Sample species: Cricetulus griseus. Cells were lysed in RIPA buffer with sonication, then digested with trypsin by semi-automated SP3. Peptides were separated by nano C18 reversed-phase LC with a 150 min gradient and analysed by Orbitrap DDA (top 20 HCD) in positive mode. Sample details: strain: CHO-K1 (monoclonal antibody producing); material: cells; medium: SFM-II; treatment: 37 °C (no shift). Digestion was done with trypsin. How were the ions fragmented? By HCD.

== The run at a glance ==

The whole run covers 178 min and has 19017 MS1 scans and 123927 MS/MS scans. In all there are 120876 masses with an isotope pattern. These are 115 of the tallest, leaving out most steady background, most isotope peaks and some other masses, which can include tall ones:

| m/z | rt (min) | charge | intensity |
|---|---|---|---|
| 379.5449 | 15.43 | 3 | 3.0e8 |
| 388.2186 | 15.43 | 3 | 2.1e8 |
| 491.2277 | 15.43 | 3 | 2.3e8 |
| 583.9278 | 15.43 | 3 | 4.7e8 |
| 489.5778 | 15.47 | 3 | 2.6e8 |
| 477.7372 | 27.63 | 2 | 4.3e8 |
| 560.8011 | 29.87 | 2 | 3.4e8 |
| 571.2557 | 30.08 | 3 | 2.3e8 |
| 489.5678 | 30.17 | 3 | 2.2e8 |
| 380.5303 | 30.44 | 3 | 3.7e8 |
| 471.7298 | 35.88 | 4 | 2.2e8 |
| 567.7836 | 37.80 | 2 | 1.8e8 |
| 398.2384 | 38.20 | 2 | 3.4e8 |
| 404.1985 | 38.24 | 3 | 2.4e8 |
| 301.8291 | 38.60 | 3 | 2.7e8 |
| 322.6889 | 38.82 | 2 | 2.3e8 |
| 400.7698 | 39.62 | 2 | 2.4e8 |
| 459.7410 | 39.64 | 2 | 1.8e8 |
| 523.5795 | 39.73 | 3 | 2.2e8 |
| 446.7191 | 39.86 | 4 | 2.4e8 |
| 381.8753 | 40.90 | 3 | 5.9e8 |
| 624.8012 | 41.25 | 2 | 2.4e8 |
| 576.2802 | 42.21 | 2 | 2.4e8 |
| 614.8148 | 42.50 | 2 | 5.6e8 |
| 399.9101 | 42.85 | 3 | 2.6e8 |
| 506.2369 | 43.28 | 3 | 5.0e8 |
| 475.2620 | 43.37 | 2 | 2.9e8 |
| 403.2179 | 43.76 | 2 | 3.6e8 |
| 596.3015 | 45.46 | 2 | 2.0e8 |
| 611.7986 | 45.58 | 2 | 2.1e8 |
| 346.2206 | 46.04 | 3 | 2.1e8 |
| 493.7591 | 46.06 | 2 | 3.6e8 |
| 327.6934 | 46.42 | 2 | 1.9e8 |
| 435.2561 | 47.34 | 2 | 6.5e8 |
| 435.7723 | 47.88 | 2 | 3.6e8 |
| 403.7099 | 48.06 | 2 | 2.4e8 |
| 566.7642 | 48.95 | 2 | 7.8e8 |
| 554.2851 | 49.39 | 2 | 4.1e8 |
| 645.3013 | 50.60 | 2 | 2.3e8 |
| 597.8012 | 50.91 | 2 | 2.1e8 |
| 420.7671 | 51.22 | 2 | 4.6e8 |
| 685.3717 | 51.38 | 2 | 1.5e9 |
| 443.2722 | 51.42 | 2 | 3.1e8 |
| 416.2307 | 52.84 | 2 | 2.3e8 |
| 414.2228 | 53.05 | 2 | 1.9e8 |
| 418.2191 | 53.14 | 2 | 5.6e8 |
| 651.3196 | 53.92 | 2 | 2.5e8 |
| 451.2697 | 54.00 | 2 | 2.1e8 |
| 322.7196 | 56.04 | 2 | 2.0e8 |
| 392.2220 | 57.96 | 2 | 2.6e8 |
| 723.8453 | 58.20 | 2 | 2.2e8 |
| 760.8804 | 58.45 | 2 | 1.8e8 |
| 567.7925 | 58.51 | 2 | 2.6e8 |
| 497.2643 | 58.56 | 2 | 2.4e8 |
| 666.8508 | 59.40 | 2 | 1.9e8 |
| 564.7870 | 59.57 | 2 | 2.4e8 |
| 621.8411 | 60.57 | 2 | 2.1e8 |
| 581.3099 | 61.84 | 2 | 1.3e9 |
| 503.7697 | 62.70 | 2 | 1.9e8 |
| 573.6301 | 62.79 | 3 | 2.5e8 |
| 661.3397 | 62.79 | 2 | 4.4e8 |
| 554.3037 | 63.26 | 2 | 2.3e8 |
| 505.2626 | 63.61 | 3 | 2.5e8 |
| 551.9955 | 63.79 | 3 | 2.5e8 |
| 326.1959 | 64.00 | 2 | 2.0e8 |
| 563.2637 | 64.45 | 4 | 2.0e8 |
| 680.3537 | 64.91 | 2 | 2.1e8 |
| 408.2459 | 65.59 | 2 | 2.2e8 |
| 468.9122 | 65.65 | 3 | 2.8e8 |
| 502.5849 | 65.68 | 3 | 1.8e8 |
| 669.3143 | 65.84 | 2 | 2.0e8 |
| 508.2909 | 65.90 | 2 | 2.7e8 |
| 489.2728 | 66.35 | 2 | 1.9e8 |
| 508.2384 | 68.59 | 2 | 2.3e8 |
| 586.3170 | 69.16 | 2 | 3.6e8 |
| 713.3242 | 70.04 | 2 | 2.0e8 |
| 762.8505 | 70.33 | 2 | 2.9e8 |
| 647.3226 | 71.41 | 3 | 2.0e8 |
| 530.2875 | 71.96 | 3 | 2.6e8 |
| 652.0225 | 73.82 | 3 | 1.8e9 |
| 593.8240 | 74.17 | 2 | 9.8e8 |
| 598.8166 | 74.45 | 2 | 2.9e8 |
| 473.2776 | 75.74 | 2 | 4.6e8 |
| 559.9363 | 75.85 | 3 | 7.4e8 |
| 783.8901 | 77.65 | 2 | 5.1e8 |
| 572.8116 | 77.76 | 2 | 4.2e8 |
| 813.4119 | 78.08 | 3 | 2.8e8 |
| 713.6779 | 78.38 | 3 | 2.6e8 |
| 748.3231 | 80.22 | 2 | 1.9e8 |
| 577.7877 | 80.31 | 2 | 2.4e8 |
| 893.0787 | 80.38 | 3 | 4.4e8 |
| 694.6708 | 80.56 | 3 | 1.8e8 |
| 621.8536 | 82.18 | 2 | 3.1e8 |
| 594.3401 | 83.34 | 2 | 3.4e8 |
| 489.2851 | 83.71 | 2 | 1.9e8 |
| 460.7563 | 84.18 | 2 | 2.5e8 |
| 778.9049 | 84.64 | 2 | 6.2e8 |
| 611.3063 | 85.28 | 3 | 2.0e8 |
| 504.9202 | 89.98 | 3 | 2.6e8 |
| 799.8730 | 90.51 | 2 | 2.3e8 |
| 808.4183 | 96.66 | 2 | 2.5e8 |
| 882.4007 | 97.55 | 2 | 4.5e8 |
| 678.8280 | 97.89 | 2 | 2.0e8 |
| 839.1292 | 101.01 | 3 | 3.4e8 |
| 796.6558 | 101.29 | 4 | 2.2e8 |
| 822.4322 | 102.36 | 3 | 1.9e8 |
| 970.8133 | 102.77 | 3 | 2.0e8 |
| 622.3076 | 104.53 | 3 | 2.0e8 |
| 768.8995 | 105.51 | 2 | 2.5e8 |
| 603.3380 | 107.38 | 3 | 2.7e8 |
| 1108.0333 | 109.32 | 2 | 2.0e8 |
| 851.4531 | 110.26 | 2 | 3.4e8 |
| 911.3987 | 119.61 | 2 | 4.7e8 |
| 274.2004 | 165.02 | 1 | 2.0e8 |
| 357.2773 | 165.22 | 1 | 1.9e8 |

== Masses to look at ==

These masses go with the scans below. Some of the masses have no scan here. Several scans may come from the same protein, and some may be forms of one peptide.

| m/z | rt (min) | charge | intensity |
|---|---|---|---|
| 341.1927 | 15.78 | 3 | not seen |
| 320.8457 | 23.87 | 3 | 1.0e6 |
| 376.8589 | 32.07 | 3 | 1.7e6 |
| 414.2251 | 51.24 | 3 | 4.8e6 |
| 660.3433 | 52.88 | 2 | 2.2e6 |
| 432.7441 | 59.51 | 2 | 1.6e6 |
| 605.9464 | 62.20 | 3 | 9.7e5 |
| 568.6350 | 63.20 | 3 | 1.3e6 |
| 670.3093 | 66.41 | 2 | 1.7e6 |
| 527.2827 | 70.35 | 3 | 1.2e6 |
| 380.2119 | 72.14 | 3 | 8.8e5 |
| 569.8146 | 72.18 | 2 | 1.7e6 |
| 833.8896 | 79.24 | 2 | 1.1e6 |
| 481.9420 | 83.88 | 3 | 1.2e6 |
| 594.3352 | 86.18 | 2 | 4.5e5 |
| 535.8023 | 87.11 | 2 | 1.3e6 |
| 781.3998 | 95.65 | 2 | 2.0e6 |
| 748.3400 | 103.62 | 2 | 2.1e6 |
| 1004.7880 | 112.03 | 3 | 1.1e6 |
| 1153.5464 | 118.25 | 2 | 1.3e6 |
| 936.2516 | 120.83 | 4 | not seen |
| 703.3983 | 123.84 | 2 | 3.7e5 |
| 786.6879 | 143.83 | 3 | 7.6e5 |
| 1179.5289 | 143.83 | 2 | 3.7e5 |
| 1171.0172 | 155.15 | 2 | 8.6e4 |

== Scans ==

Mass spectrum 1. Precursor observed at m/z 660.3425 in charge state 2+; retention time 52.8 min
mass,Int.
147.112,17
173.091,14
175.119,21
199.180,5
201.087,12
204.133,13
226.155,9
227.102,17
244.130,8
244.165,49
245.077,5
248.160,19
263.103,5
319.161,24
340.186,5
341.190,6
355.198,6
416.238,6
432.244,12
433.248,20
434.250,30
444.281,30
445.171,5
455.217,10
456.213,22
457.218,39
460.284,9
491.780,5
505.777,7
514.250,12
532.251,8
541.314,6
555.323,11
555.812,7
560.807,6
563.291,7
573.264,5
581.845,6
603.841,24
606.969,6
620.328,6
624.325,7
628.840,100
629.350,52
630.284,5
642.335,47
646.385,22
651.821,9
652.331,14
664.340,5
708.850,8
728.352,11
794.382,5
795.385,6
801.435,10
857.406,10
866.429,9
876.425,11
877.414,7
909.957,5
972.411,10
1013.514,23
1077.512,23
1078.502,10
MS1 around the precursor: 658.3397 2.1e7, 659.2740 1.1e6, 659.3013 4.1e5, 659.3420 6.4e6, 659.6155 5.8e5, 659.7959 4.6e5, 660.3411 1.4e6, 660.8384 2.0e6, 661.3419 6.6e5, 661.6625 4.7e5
Top hit: unidentified

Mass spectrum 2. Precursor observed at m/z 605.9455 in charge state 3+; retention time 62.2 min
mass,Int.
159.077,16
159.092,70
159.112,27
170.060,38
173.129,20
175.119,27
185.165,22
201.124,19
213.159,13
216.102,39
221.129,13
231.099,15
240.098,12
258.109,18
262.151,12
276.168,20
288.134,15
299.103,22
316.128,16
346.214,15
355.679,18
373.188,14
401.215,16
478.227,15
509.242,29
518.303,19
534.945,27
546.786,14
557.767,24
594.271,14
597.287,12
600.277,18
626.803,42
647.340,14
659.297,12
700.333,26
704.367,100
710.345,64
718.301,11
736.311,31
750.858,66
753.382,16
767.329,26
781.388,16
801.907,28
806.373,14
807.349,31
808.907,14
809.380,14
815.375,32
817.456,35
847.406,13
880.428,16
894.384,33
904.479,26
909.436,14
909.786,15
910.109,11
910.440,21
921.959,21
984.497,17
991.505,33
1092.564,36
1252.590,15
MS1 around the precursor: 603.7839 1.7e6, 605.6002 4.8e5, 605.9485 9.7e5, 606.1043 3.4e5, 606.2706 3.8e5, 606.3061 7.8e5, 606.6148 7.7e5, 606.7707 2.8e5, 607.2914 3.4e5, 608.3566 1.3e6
Top hit: WETFC(cam)TSSLGETNKR
Estimated confidence: 0.99
Marked peaks:
- 704.367: y6
- 159.092: imm W
- 750.858: y13^2+
- 626.803: y11^2+
- 1092.564: y10
- 817.456: y7
- 991.505: y9
- 815.375: y14^2+
- 175.119: y1
- 904.479: y8
- 700.333: y12^2+
- 173.129: int(SL-CO)
- 518.303: y4
- 201.124: int(SL)
- 600.277: precursor-NH3^3+
- 316.128: b2
- 288.134: a2
- 231.099: int(ET)
- 1252.590: y11
- 806.373: y14-H2O^2+
- 546.786: y10^2+
- 647.340: y5

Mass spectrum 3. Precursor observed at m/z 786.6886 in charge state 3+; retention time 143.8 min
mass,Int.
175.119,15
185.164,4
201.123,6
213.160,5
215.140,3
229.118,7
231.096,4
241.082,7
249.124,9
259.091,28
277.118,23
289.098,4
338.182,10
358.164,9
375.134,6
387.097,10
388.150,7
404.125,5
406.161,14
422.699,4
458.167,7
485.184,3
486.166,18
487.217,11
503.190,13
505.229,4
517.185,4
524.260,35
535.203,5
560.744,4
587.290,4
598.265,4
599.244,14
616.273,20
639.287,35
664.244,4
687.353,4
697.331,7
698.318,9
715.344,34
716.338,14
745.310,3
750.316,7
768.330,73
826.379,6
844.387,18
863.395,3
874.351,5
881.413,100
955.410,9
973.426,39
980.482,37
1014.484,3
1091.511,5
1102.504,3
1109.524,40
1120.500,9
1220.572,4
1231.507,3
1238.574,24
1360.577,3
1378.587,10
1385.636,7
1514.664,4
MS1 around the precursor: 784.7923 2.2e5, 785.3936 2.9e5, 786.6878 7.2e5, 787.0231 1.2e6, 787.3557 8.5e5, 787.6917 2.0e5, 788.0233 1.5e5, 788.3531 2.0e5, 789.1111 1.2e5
Top hit: QC(cam)DVLVEEFEEVIEDWYR
Estimated confidence: 0.99
Marked peaks:
- 881.413: y6
- 768.330: y5
- 1109.524: y8
- 973.426: b8
- 980.482: y7
- 524.260: y3
- 639.287: y4
- 715.344: b6
- 259.091: int(EE)
- 1238.574: y9
- 277.118: int(EF)
- 616.273: b5
- 844.387: b7
- 486.166: b4-NH3
- 175.119: y1
- 599.244: b5-NH3
- 406.161: int(EEF)
- 503.190: b4
- 338.182: y2
- 1378.587: b11
- 387.097: b3-NH3
- 955.410: b8-H2O
- 698.318: b6-NH3
- 1120.500: b9
- 249.124: int(EF-CO)
- 358.164: int(VEE)
- 229.118: int(VE)
- 1385.636: y10
- 697.331: b6-H2O
- 388.150: int(EEF-H2O)
- 241.082: int(EE-H2O)
- 750.316: y5-H2O
- 201.123: int(VE-CO)
- 826.379: b7-H2O
- 375.134: int(C(cam)DV)
- 404.125: b3
- 1091.511: y8-H2O
- 213.160: int(VL)
- 535.203: int(EEFE)
- 185.164: int(VL-CO)
- 598.265: b5-H2O
- 289.098: b2
- 687.353: a6
- 505.229: int(VEEF)
- 231.096: int(EE-CO)
- 1514.664: y11
- 485.184: b4-H2O
- 863.395: y6-H2O
- 1360.577: b11-H2O

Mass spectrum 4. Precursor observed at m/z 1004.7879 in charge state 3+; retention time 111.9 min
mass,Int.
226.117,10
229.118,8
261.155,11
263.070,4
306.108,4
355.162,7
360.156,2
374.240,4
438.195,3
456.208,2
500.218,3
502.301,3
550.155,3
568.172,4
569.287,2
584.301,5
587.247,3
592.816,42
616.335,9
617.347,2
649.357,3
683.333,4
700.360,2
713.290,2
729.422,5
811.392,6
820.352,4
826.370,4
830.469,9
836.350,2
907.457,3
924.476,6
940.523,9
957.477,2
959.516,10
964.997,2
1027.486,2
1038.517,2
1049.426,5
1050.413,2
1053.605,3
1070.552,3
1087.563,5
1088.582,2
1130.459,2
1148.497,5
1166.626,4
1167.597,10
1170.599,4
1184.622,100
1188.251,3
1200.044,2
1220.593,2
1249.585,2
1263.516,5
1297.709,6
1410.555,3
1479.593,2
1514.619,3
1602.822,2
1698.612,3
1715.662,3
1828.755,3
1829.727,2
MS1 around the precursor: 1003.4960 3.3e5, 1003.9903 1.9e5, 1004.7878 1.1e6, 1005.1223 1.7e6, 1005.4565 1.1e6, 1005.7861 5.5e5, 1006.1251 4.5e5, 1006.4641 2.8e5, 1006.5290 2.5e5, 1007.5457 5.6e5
Top hit: no reliable match

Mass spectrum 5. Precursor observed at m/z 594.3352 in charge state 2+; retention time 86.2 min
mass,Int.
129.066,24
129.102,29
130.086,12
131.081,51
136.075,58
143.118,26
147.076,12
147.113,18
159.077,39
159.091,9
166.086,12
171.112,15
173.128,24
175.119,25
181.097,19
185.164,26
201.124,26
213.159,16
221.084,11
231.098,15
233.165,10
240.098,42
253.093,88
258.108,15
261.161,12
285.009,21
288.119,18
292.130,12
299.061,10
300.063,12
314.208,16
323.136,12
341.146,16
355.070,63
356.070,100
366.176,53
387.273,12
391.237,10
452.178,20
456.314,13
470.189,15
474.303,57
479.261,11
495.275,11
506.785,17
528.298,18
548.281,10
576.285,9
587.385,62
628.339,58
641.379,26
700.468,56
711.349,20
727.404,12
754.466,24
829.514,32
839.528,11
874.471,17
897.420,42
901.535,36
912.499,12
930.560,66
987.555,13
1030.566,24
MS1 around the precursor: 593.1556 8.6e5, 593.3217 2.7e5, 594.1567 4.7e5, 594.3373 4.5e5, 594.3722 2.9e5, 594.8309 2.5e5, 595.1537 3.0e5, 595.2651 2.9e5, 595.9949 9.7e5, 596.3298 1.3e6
Top hit: EQTELLSVLR
Estimated confidence: 0.99
Marked peaks:
- 930.560: y8
- 587.385: y5
- 474.303: y4
- 700.468: y6
- 240.098: b2-H2O
- 829.514: y7
- 175.119: y1
- 314.208: int(LLS)
- 341.146: b3-H2O
- 258.108: b2
- 470.189: b4-H2O
- 387.273: y3

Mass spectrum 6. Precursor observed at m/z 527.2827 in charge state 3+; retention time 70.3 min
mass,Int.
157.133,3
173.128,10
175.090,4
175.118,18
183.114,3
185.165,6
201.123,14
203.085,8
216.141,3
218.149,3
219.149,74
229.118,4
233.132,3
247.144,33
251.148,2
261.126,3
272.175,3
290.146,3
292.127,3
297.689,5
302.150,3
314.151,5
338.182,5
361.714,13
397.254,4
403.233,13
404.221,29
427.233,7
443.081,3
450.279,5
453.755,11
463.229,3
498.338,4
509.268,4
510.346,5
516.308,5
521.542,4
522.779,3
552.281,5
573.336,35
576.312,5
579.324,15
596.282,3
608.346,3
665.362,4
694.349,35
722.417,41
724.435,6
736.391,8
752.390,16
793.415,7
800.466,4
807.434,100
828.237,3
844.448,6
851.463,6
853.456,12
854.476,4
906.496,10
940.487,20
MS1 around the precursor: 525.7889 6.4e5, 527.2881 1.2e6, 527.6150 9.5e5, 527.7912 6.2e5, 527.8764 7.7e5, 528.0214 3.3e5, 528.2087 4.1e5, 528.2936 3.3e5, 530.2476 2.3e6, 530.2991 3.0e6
Top hit: TKEVIDTGYGILDR
Estimated confidence: 0.99
Marked peaks:
- 573.336: y5
- 694.349: b13-H2O^2+
- 175.118: y1
- 403.233: y3
- 736.391: y6
- 793.415: y7
- 844.448: b8
- 516.308: y4
- 290.146: y2
Likely co-fragmented peptide: ISMPDLHLK, 2+, precursor 527.29. Ions: b2 201.123, y3 397.254, y6 722.417, y7 853.456, y8 940.487

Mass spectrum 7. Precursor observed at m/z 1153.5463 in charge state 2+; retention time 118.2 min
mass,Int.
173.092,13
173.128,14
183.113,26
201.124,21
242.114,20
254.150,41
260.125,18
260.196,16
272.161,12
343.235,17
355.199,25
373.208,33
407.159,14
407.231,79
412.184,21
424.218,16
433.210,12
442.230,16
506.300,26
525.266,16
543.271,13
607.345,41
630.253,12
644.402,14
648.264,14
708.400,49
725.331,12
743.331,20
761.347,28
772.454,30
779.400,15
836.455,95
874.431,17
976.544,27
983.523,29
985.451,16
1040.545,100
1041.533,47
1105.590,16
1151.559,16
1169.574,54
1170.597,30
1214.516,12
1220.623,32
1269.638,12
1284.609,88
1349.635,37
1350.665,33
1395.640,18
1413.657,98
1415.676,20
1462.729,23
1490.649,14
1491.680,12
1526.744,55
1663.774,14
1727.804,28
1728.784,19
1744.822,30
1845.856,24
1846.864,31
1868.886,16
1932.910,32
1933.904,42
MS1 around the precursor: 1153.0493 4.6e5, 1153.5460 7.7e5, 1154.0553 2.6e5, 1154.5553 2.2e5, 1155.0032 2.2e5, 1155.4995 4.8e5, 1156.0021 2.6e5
Top hit: no peptide assigned

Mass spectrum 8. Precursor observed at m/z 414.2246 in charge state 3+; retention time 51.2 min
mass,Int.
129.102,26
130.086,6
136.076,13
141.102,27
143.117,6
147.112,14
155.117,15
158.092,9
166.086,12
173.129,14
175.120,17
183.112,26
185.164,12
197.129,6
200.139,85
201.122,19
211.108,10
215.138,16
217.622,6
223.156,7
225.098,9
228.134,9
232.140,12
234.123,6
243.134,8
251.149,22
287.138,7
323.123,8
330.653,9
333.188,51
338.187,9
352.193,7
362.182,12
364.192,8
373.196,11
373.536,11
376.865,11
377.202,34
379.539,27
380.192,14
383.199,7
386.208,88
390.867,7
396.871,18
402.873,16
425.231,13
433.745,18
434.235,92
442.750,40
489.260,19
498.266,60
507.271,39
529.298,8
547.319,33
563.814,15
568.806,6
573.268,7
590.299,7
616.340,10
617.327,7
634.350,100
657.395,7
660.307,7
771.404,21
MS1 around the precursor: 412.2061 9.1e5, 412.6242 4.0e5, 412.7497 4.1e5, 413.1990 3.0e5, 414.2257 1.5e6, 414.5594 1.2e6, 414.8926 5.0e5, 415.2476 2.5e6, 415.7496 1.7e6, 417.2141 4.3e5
Top hit: NLELHSLTTGR
Estimated confidence: 0.99
Marked peaks:
- 634.350: y6
- 434.235: y4
- 386.208: y7^2+
- 200.139: a2
- 498.266: y9-H2O^2+
- 333.188: y3
- 442.750: y8^2+
- 507.271: y9^2+
- 377.202: y7-H2O^2+
- 547.319: y5
- 183.112: int(SL-H2O)
- 251.149: int(LH)
- 771.404: y7
- 201.122: int(SL)
- 433.745: y8-H2O^2+
- 175.120: y1
- 215.138: int(LT)
- 563.814: y10^2+
- 380.192: int(ELH)
- 173.129: int(SL-CO)
- 232.140: y2
- 362.182: int(ELH-H2O)
- 616.340: y6-H2O
- 211.108: b2-NH3
- 228.134: b2
- 225.098: int(HS)
- 158.092: y1-NH3
- 243.134: int(LE)
- 223.156: int(LH-CO)
- 617.327: y6-NH3
- 197.129: int(LT-H2O)
- 217.622: y4^2+

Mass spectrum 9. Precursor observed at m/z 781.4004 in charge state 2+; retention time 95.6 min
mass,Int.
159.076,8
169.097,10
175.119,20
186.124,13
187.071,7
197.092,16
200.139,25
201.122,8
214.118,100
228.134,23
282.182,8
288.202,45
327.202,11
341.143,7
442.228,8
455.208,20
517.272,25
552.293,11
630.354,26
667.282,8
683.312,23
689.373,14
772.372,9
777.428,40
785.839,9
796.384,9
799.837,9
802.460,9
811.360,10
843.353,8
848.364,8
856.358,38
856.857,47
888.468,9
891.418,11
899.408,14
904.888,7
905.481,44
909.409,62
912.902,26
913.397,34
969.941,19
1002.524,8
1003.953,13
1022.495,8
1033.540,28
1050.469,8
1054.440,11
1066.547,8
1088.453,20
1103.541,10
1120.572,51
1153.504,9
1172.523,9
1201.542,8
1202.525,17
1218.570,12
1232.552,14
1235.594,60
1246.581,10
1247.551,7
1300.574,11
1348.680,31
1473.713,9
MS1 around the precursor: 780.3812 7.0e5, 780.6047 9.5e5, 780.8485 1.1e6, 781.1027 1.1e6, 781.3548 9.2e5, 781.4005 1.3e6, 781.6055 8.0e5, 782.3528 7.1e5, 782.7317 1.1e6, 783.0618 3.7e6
Top hit: VNLDSQQFLNDLR
Estimated confidence: 0.99
Marked peaks:
- 214.118: b2
- 1235.594: y10
- 1120.572: y9
- 288.202: y2
- 905.481: y7
- 777.428: y6
- 1348.680: y11
- 1033.540: y8
- 630.354: y5
- 200.139: int(NL-CO)
- 517.272: y4
- 228.134: int(NL)
- 175.119: y1
- 197.092: b2-NH3
- 186.124: a2
- 1218.570: y10-NH3
- 327.202: b3
- 1103.541: y9-NH3
- 442.228: b4

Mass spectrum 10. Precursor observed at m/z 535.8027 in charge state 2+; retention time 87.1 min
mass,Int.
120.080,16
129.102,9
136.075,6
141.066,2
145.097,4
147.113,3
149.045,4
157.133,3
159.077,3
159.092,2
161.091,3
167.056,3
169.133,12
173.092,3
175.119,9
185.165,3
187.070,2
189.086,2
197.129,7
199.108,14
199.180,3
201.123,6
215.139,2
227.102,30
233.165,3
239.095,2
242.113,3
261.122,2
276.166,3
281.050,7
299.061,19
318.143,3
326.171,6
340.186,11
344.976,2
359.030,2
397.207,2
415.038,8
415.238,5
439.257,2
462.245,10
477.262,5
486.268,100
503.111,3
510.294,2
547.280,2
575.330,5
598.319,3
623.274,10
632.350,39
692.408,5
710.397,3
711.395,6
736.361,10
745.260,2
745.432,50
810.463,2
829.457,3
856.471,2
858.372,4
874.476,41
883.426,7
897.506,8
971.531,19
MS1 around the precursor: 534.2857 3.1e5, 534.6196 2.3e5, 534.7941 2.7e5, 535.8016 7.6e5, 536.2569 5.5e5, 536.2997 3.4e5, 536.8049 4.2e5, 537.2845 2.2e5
Top hit: VPELGLWTR
Estimated confidence: 0.99
Marked peaks:
- 486.268: y8^2+
- 745.432: y6
- 874.476: y7
- 632.350: y5
- 227.102: int(PE)
- 971.531: y8
- 199.108: int(PE-CO)
- 169.133: a2
- 340.186: int(PEL)
- 462.245: y3
- 175.119: y1
- 197.129: b2
- 326.171: b3
- 575.330: y4
- 477.262: y8-H2O^2+
- 276.166: y2
- 510.294: int(PELGL)
- 397.207: int(PELG)
- 159.092: imm W
- 856.471: y7-H2O
- 439.257: b4

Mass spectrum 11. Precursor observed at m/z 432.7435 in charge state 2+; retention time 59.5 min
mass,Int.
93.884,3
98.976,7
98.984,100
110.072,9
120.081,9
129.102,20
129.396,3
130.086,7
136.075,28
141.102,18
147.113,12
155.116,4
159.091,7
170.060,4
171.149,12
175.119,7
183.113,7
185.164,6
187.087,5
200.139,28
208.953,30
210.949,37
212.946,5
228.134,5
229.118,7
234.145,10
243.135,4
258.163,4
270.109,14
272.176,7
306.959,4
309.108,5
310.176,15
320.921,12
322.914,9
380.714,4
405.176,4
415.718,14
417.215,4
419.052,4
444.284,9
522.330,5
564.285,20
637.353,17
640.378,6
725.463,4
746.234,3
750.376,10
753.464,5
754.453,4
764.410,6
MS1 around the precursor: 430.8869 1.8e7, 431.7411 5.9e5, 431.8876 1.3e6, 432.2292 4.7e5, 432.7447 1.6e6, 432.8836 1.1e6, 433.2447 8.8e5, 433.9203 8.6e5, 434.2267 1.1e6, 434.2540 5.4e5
Top hit: NIDLVYK
Estimated confidence: 0.50
Marked peaks:
- 136.075: imm Y
- 200.139: a2
- 129.102: y1-H2O
- 637.353: y5
- 310.176: y2
- 147.113: y1
- 130.086: y1-NH3
- 228.134: b2
- 522.330: y4

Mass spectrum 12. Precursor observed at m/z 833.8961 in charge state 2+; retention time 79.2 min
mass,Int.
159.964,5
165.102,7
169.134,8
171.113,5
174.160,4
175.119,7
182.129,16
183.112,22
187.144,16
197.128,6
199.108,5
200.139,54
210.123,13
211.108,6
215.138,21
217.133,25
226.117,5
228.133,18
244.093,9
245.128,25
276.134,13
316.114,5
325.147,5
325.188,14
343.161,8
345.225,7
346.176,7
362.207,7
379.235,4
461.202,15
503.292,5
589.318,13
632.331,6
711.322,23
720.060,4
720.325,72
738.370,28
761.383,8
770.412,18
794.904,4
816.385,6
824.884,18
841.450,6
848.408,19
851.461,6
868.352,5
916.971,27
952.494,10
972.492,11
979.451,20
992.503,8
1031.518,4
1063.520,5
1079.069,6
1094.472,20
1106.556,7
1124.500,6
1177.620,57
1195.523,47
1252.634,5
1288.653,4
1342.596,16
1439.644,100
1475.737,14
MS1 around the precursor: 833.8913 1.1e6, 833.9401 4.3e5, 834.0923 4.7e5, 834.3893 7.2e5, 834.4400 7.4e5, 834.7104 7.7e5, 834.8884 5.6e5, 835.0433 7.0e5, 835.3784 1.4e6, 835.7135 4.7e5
Top hit: QVPFTDMSEENITR
Estimated confidence: 0.90
Marked peaks:
- 1439.644: y12
- 720.325: y12^2+
- 200.139: a2
- 1195.523: y10
- 217.133: int(PF-CO)
- 245.128: int(PF)
- 711.322: y12-H2O^2+
- 215.138: int(IT)
- 1094.472: y9
- 979.451: y8
- 848.408: y7
- 228.133: b2
- 824.884: precursor-H2O^2+
- 187.144: int(IT-CO)
- 1342.596: y11
- 461.202: int(PFTD)
- 325.188: b3
- 210.123: b2-H2O
- 244.093: int(EN)
- 169.134: int(VP-CO)
- 761.383: y6
- 346.176: int(PFT)
- 175.119: y1
- 632.331: y5
- 197.128: int(VP)
- 211.108: b2-NH3
- 503.292: y4

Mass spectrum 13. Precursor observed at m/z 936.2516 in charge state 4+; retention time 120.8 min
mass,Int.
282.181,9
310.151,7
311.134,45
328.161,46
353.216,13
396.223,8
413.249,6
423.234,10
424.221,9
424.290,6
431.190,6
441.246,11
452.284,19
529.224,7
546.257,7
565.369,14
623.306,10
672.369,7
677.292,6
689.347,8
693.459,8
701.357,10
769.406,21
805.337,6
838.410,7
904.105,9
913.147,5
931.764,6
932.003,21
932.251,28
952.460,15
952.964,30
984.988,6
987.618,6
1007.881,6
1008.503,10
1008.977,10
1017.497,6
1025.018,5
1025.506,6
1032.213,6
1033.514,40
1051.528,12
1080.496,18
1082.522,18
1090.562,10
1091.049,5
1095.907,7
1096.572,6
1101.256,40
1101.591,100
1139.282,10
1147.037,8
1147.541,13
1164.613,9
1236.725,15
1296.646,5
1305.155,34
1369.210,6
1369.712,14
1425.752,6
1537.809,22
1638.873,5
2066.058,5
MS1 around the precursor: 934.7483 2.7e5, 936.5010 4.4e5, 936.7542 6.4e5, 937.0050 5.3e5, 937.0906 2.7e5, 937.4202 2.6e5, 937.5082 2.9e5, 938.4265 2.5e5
Top hit: QAQIPLAAVIKPFADIPSNETPLYLVNHGESGPVR
Estimated confidence: 0.90
Marked peaks:
- 1101.591: y31^3+ isotope
- 328.161: b3
- 311.134: b3-NH3
- 1033.514: y19^2+
- 1101.256: y31^3+
- 1305.155: y24^2+
- 932.251: precursor-NH3^4+ isotope
- 1537.809: y14
- 769.406: y14^2+
- 932.003: precursor-NH3^4+
- 452.284: int(QIPL)
- 952.460: y9
- 1369.712: y25^2+ isotope
- 565.369: int(PLAAVI)
- 353.216: int(PLAA)
- 1051.528: y10
- 441.246: b4
- 423.234: b4-H2O
- 701.357: y7
- 282.181: int(PLA)
- 1164.613: y11
- 424.221: b4-NH3
- 689.347: y19^3+
- 529.224: int(PSNET)
- 838.410: y8
- 310.151: b3-H2O
- 1425.752: y26^2+
- 1369.210: y25^2+
- 984.988: y18^2+
- 431.190: int(PFAD)
- 413.249: a4
- 913.147: y25^3+
- 1025.018: y19-NH3^2+
- 1296.646: y24-NH3^2+
- 1638.873: y15

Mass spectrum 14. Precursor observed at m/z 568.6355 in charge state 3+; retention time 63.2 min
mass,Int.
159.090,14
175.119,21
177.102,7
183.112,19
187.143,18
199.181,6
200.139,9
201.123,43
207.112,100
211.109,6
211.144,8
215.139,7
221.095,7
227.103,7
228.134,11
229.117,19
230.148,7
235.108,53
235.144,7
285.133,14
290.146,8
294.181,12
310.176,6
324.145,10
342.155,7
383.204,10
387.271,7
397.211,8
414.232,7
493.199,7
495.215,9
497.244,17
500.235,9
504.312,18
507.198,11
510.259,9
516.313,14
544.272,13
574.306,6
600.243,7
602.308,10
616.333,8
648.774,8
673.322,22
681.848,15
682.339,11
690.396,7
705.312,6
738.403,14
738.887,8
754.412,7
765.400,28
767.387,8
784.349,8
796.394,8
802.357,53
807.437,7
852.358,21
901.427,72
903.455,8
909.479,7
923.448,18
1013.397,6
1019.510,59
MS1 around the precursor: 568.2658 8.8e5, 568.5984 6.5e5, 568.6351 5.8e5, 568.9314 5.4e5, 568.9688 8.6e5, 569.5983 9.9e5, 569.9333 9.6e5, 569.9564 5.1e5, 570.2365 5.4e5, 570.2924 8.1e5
Top hit: EVLNTKPDYQEIVR
Estimated confidence: 0.99
Marked peaks:
- 1019.510: y8
- 201.123: a2
- 765.400: b13^2+
- 175.119: y1
- 229.117: b2
- 681.848: y11^2+
- 516.313: y4
- 738.403: y12^2+
- 383.204: b7-NH3^2+
- 510.259: y8^2+
- 387.271: y3
- 807.437: y6
- 574.306: y9^2+
- 211.109: b2-H2O

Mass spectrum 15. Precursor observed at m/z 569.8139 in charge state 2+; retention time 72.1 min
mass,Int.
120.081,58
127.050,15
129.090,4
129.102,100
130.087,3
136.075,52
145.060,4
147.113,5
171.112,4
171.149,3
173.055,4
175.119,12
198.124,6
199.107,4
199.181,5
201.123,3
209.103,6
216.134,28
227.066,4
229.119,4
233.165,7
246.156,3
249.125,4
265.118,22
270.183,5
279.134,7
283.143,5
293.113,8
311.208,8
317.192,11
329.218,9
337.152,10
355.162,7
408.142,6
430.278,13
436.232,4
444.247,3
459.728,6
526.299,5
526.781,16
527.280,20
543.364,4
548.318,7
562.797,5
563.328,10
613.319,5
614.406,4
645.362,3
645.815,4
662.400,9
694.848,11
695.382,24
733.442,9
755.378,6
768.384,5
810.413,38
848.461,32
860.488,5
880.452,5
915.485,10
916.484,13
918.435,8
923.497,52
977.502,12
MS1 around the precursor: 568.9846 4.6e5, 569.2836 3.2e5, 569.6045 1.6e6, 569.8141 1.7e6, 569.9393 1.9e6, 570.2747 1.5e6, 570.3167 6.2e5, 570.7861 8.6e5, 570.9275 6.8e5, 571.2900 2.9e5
Top hit: SKLDFLRPY
Estimated confidence: 0.99
Marked peaks:
- 120.081: imm F
- 923.497: y7
- 136.075: imm Y
- 810.413: y6
- 216.134: b2
- 695.382: y5
- 329.218: b3
- 311.208: b3-H2O
- 279.134: y2
- 548.318: y4
- 198.124: b2-H2O
- 860.488: b7
- 526.299: y8^2+
- 199.107: b2-NH3
- 444.247: b4

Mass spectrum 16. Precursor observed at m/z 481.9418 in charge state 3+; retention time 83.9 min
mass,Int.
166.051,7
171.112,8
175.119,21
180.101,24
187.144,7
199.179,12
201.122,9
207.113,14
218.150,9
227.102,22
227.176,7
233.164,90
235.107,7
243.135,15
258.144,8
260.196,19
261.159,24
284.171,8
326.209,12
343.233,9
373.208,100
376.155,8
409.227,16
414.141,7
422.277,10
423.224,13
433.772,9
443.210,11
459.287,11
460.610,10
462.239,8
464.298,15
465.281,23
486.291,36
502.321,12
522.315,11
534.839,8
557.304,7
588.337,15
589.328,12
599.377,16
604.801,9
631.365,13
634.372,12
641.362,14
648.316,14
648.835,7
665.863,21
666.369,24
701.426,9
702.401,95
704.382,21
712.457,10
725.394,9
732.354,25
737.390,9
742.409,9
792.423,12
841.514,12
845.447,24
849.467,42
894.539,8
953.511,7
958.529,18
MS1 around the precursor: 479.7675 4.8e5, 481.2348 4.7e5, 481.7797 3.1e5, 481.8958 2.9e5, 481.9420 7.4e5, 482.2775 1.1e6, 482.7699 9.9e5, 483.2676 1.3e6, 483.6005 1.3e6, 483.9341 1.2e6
Top hit: LM(ox)DKVELLLPEK
Estimated confidence: 0.99
Marked peaks:
- 373.208: y3
- 486.291: y4
- 732.354: b6
- 666.369: y11^2+ isotope
- 845.447: b7
- 665.863: y11^2+
- 958.529: b8
- 599.377: y5
- 423.224: b7^2+
- 841.514: y7
- 712.457: y6
- 460.610: precursor-CH4SO^3+
- 534.839: y9^2+
- 376.155: b3
- 258.144: y2-H2O

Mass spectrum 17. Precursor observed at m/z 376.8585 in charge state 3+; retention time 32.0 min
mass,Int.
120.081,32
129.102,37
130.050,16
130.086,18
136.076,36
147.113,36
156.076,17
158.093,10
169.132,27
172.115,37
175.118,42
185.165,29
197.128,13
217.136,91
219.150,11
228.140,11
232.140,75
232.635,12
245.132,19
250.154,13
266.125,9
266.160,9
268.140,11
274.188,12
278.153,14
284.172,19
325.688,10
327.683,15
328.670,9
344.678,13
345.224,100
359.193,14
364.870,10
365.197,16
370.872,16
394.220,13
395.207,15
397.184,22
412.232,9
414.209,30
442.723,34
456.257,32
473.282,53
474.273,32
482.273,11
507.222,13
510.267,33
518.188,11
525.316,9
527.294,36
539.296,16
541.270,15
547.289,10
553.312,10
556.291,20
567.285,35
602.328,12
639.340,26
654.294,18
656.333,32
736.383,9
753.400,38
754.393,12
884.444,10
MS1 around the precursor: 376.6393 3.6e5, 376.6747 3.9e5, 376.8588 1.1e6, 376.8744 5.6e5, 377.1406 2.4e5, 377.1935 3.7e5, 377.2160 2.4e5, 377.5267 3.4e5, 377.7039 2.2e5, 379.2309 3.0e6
Top hit: MIMNNIQHK
Estimated confidence: 0.99
Marked peaks:
- 217.136: a2
- 753.400: y6
- 129.102: y1-H2O
- 147.113: y1
- 442.723: y7^2+
- 245.132: b2
- 284.172: y2
- 130.086: y1-NH3
- 395.207: y3-NH3
- 394.220: y3-H2O
- 884.444: y7
- 412.232: y3
- 266.160: y2-H2O
- 736.383: y6-NH3
- 525.316: y4
Likely co-fragmented peptide: QRELEQLGR, 3+, precursor 376.87. Ions: y1 175.118, y2 232.140, y3 345.224, b3 414.209, y4 473.282, b4 527.294, y5 602.328, b5 656.333

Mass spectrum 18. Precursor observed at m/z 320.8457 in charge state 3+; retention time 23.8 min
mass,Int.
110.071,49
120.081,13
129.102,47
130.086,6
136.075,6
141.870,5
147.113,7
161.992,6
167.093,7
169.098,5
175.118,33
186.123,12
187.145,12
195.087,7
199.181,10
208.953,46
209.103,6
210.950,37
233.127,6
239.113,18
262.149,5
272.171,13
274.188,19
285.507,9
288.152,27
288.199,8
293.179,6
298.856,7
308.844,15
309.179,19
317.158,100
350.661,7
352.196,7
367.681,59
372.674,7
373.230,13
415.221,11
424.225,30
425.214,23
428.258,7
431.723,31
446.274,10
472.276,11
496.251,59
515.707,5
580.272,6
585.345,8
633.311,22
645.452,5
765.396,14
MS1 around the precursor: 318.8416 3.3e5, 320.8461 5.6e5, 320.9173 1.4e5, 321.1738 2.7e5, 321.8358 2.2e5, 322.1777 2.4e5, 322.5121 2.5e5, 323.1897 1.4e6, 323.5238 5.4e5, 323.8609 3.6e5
Top hit: ILTHAYSR
Estimated confidence: 0.99
Marked peaks:
- 317.158: y5^2+
- 367.681: y6^2+
- 496.251: y4
- 110.071: imm H
- 175.118: y1
- 424.225: y7^2+
- 425.214: y3
- 633.311: y5
- 239.113: int(TH)
- 415.221: y7-H2O^2+
- 199.181: a2
- 352.196: int(LTH)
- 209.103: int(HA)
- 136.075: imm Y
- 262.149: y2

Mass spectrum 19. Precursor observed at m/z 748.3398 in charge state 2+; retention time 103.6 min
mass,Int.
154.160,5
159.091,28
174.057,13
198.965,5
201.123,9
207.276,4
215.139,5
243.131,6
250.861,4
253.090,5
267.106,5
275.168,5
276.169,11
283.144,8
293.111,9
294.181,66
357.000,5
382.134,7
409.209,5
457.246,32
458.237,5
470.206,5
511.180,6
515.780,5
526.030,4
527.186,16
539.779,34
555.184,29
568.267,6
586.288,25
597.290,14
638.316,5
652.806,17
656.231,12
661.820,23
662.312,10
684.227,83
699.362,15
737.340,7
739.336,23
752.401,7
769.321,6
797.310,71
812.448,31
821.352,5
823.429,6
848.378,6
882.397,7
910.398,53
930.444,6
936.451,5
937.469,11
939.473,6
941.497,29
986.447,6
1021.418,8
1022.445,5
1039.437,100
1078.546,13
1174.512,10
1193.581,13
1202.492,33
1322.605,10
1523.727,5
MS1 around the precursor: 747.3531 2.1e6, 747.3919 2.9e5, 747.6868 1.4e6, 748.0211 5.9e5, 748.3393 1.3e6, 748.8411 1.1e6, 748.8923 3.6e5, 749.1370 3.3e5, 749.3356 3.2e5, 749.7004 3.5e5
Top hit: (ac)-MEDHELIEYFK
Estimated confidence: 0.99
Marked peaks:
- 1039.437: b8
- 684.227: b5
- 797.310: b6
- 294.181: y2
- 910.398: b7
- 539.779: y8^2+
- 1202.492: b9
- 457.246: y3
- 812.448: y6
- 941.497: y7
- 555.184: b4
- 586.288: y4
- 661.820: y10^2+
- 739.336: precursor-H2O^2+
- 652.806: y10-H2O^2+
- 527.186: a4
- 699.362: y5
- 597.290: y9^2+
- 174.057: b1
- 1193.581: y9
- 1078.546: y8
- 656.231: a5
- 276.169: y2-H2O
- 1322.605: y10
- 293.111: int(EY)
- 1021.418: b8-H2O
- 382.134: int(EDH)
- 882.397: a7
- 243.131: int(EL)
- 511.180: int(EDHE)
- 568.267: y4-H2O
- 267.106: int(HE)
- 253.090: int(DH)
- 215.139: int(EL-CO)

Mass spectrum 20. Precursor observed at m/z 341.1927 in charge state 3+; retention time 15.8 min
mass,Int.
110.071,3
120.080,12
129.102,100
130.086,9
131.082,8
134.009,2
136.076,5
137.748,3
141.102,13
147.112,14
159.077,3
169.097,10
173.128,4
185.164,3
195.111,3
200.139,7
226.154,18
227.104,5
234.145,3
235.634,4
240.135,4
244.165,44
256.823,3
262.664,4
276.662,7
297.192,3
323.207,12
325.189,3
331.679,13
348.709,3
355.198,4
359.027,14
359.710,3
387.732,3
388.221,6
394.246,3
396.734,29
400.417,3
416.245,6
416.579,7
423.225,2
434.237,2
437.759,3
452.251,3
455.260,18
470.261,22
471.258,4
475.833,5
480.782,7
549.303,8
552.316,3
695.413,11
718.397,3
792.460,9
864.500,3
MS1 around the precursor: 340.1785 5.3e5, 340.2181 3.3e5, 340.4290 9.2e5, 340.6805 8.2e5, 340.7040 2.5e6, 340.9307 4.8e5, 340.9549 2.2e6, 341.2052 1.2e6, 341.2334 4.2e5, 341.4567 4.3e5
Top hit: VAADIKYNK
Estimated confidence: 0.50
Marked peaks:
- 129.102: y1-H2O
- 470.261: b5
- 147.112: y1
- 130.086: y1-NH3
- 131.082: y2^2+
- 276.662: y4^2+
- 136.076: imm Y
- 552.316: y4
- 452.251: b5-H2O

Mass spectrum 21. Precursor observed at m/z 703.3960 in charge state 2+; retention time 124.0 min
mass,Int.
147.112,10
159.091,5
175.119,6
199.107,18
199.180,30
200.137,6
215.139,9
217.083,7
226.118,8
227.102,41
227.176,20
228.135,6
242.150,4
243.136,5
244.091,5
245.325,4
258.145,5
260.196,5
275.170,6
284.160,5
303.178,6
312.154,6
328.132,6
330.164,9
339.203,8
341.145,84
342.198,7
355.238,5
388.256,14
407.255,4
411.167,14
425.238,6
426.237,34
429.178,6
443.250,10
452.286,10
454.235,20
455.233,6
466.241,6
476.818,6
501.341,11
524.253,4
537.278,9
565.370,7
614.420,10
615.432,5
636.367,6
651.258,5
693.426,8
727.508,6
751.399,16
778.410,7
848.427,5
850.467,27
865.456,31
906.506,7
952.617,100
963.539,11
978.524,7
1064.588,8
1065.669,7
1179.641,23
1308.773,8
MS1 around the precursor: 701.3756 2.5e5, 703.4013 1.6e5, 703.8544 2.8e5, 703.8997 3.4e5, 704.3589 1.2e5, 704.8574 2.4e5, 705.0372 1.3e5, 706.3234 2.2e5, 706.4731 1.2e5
Top hit: LLDTIVDTFLQK
Estimated confidence: 0.99
Marked peaks:
- 199.180: a2
- 850.467: y7
- 1179.641: y10
- 227.176: b2
- 751.399: y6
- 388.256: y3
- 963.539: y8
- 443.250: b4
- 147.112: y1
- 330.164: int(LDT)
- 1064.588: y9
- 342.198: b3
- 425.238: b4-H2O
- 312.154: int(LDT-H2O)
- 636.367: y5
- 275.170: y2
- 258.145: y2-NH3

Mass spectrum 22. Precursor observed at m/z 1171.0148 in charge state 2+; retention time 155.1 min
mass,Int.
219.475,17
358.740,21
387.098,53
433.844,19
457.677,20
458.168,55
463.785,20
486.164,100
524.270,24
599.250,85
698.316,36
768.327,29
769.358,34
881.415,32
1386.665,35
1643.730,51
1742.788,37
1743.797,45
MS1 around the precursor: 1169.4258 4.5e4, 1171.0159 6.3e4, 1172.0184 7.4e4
Relative to scan 3, this peptide measures about 17.03 Da lighter. Shared peaks include that scan's y3, y5 and y6. Shifted by that mass: that scan's b3 to 387.098, b4 to 486.164, b5 to 599.250, b6 to 698.316.
Top hit: (pyro)-QC(cam)DVLVEEFEEVIEDWYR
Estimated confidence: 0.90
Marked peaks:
- 486.164: b4
- 599.250: b5
- 458.168: a4
- 387.098: b3
- 1643.730: y12
- 1743.797: y13 isotope
- 1742.788: y13
- 698.316: b6
- 881.415: y6
- 768.327: y5
- 524.270: y3

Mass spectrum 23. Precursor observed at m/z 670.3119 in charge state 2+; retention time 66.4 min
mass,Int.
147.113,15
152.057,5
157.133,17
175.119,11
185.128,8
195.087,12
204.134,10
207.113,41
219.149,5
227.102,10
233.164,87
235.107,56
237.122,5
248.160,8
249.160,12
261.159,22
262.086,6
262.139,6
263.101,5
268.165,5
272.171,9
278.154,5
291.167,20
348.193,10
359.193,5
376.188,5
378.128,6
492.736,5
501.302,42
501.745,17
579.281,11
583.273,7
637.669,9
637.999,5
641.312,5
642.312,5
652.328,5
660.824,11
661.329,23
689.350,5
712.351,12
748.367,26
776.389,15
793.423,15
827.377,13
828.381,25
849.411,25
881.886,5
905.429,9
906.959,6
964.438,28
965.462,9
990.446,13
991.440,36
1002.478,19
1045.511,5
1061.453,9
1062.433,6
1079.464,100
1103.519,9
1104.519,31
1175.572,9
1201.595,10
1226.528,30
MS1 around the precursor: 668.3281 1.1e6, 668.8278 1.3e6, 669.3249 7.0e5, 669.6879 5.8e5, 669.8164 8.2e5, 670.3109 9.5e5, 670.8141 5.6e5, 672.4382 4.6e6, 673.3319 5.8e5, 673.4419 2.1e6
Top hit: IFDDTSC(cam)PLSGK
Estimated confidence: 0.99
Marked peaks:
- 1079.464: y10
- 233.164: a2
- 501.302: y5
- 1226.528: y11
- 964.438: y9
- 748.367: y7
- 849.411: y8
- 661.329: y6
- 261.159: b2
- 291.167: y3
- 147.113: y1
- 348.193: a3
- 204.134: y2
- 1061.453: y10-H2O
- 378.128: int(FDD)
- 1062.433: y10-NH3
- 376.188: b3
- 263.101: int(FD)
Likely co-fragmented peptide: YALYDATYETK, 2+, precursor 669.31. Ions: b2 235.107, y2 248.160, y5 641.312, y6 712.351, y7 827.377, y8 990.446, y9 1103.519

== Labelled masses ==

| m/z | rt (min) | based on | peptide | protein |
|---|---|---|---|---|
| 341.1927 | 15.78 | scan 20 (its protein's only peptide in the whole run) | VAADIKYNK (uncertain) | Uncharacterized protein (G3HVH1), if the peptide is right (rests on one peptide) |
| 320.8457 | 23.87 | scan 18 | ILTHAYSR | Eif2b1 |
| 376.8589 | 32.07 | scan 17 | MIMNNIQHK | Sec24d |
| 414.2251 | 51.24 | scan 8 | NLELHSLTTGR | Psmb7 |
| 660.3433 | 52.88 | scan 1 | no label | - |
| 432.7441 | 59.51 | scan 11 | NIDLVYK (only a guess) | Dync1li1, if the peptide is right |
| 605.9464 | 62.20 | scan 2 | WETFC(cam)TSSLGETNKR | Ppp6r3 |
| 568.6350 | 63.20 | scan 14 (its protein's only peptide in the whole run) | EVLNTKPDYQEIVR | Src-like-adapter 2 (G3GXW5) (rests on one peptide) |
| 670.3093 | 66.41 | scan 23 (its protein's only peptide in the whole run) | IFDDTSC(cam)PLSGK | Slc44a2 (rests on one peptide) |
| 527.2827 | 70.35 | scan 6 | TKEVIDTGYGILDR | Cnpy3 |
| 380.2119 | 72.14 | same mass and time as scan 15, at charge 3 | SKLDFLRPY | Psmb7 |
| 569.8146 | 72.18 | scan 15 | SKLDFLRPY | Psmb7 |
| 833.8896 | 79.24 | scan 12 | QVPFTDMSEENITR | Msh2 |
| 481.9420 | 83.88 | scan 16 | LM(ox)DKVELLLPEK | Mpc2 |
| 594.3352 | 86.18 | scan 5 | EQTELLSVLR | Pmf1 |
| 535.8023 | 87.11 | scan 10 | VPELGLWTR | Fibulin-7 (G3H002) |
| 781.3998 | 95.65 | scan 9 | VNLDSQQFLNDLR | Sec24d |
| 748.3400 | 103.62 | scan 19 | (ac)-MEDHELIEYFK | Eif2b1 |
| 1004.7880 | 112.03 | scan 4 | no label | - |
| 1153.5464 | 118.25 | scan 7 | no label | - |
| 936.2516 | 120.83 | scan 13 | QAQIPLAAVIKPFADIPSNETPLYLVNHGESGPVR | Sec24d |
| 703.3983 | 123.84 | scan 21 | LLDTIVDTFLQK | Pmf1 |
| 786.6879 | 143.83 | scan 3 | QC(cam)DVLVEEFEEVIEDWYR | Cnpy3 |
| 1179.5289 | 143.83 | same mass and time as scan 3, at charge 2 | QC(cam)DVLVEEFEEVIEDWYR | Cnpy3 |
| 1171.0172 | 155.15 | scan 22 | (pyro)-QC(cam)DVLVEEFEEVIEDWYR | Cnpy3 |

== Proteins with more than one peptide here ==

- Scans 3, 6 and 22: 2 peptides of Protein canopy homolog 3 (Cnpy3, A0A061IPQ3). These scans cover residues 68-81 and 164-181 of its 274 residues.
- Scans 5 and 21: 2 peptides of Polyamine-modulated factor 1 (Pmf1, G3HG92). These scans cover residues 34-45 and 190-199 of its 202 residues.
- Scans 8 and 15: 2 peptides of Proteasome subunit beta (Psmb7, G3I9D3). These scans cover residues 105-115 and 224-232 of its 277 residues.
- Scans 9, 13 and 17: 3 peptides of Protein transport protein Sec24D isoform X2 (Sec24d, A0A9J7FAJ7). These scans cover residues 314-348, 652-664 and 958-966 of its 1018 residues.
- Scans 18 and 19: 2 peptides of Translation initiation factor eIF2B subunit alpha (Eif2b1, A0A8C2MXF7). These scans cover residues 1-11 and 125-132 of its 305 residues.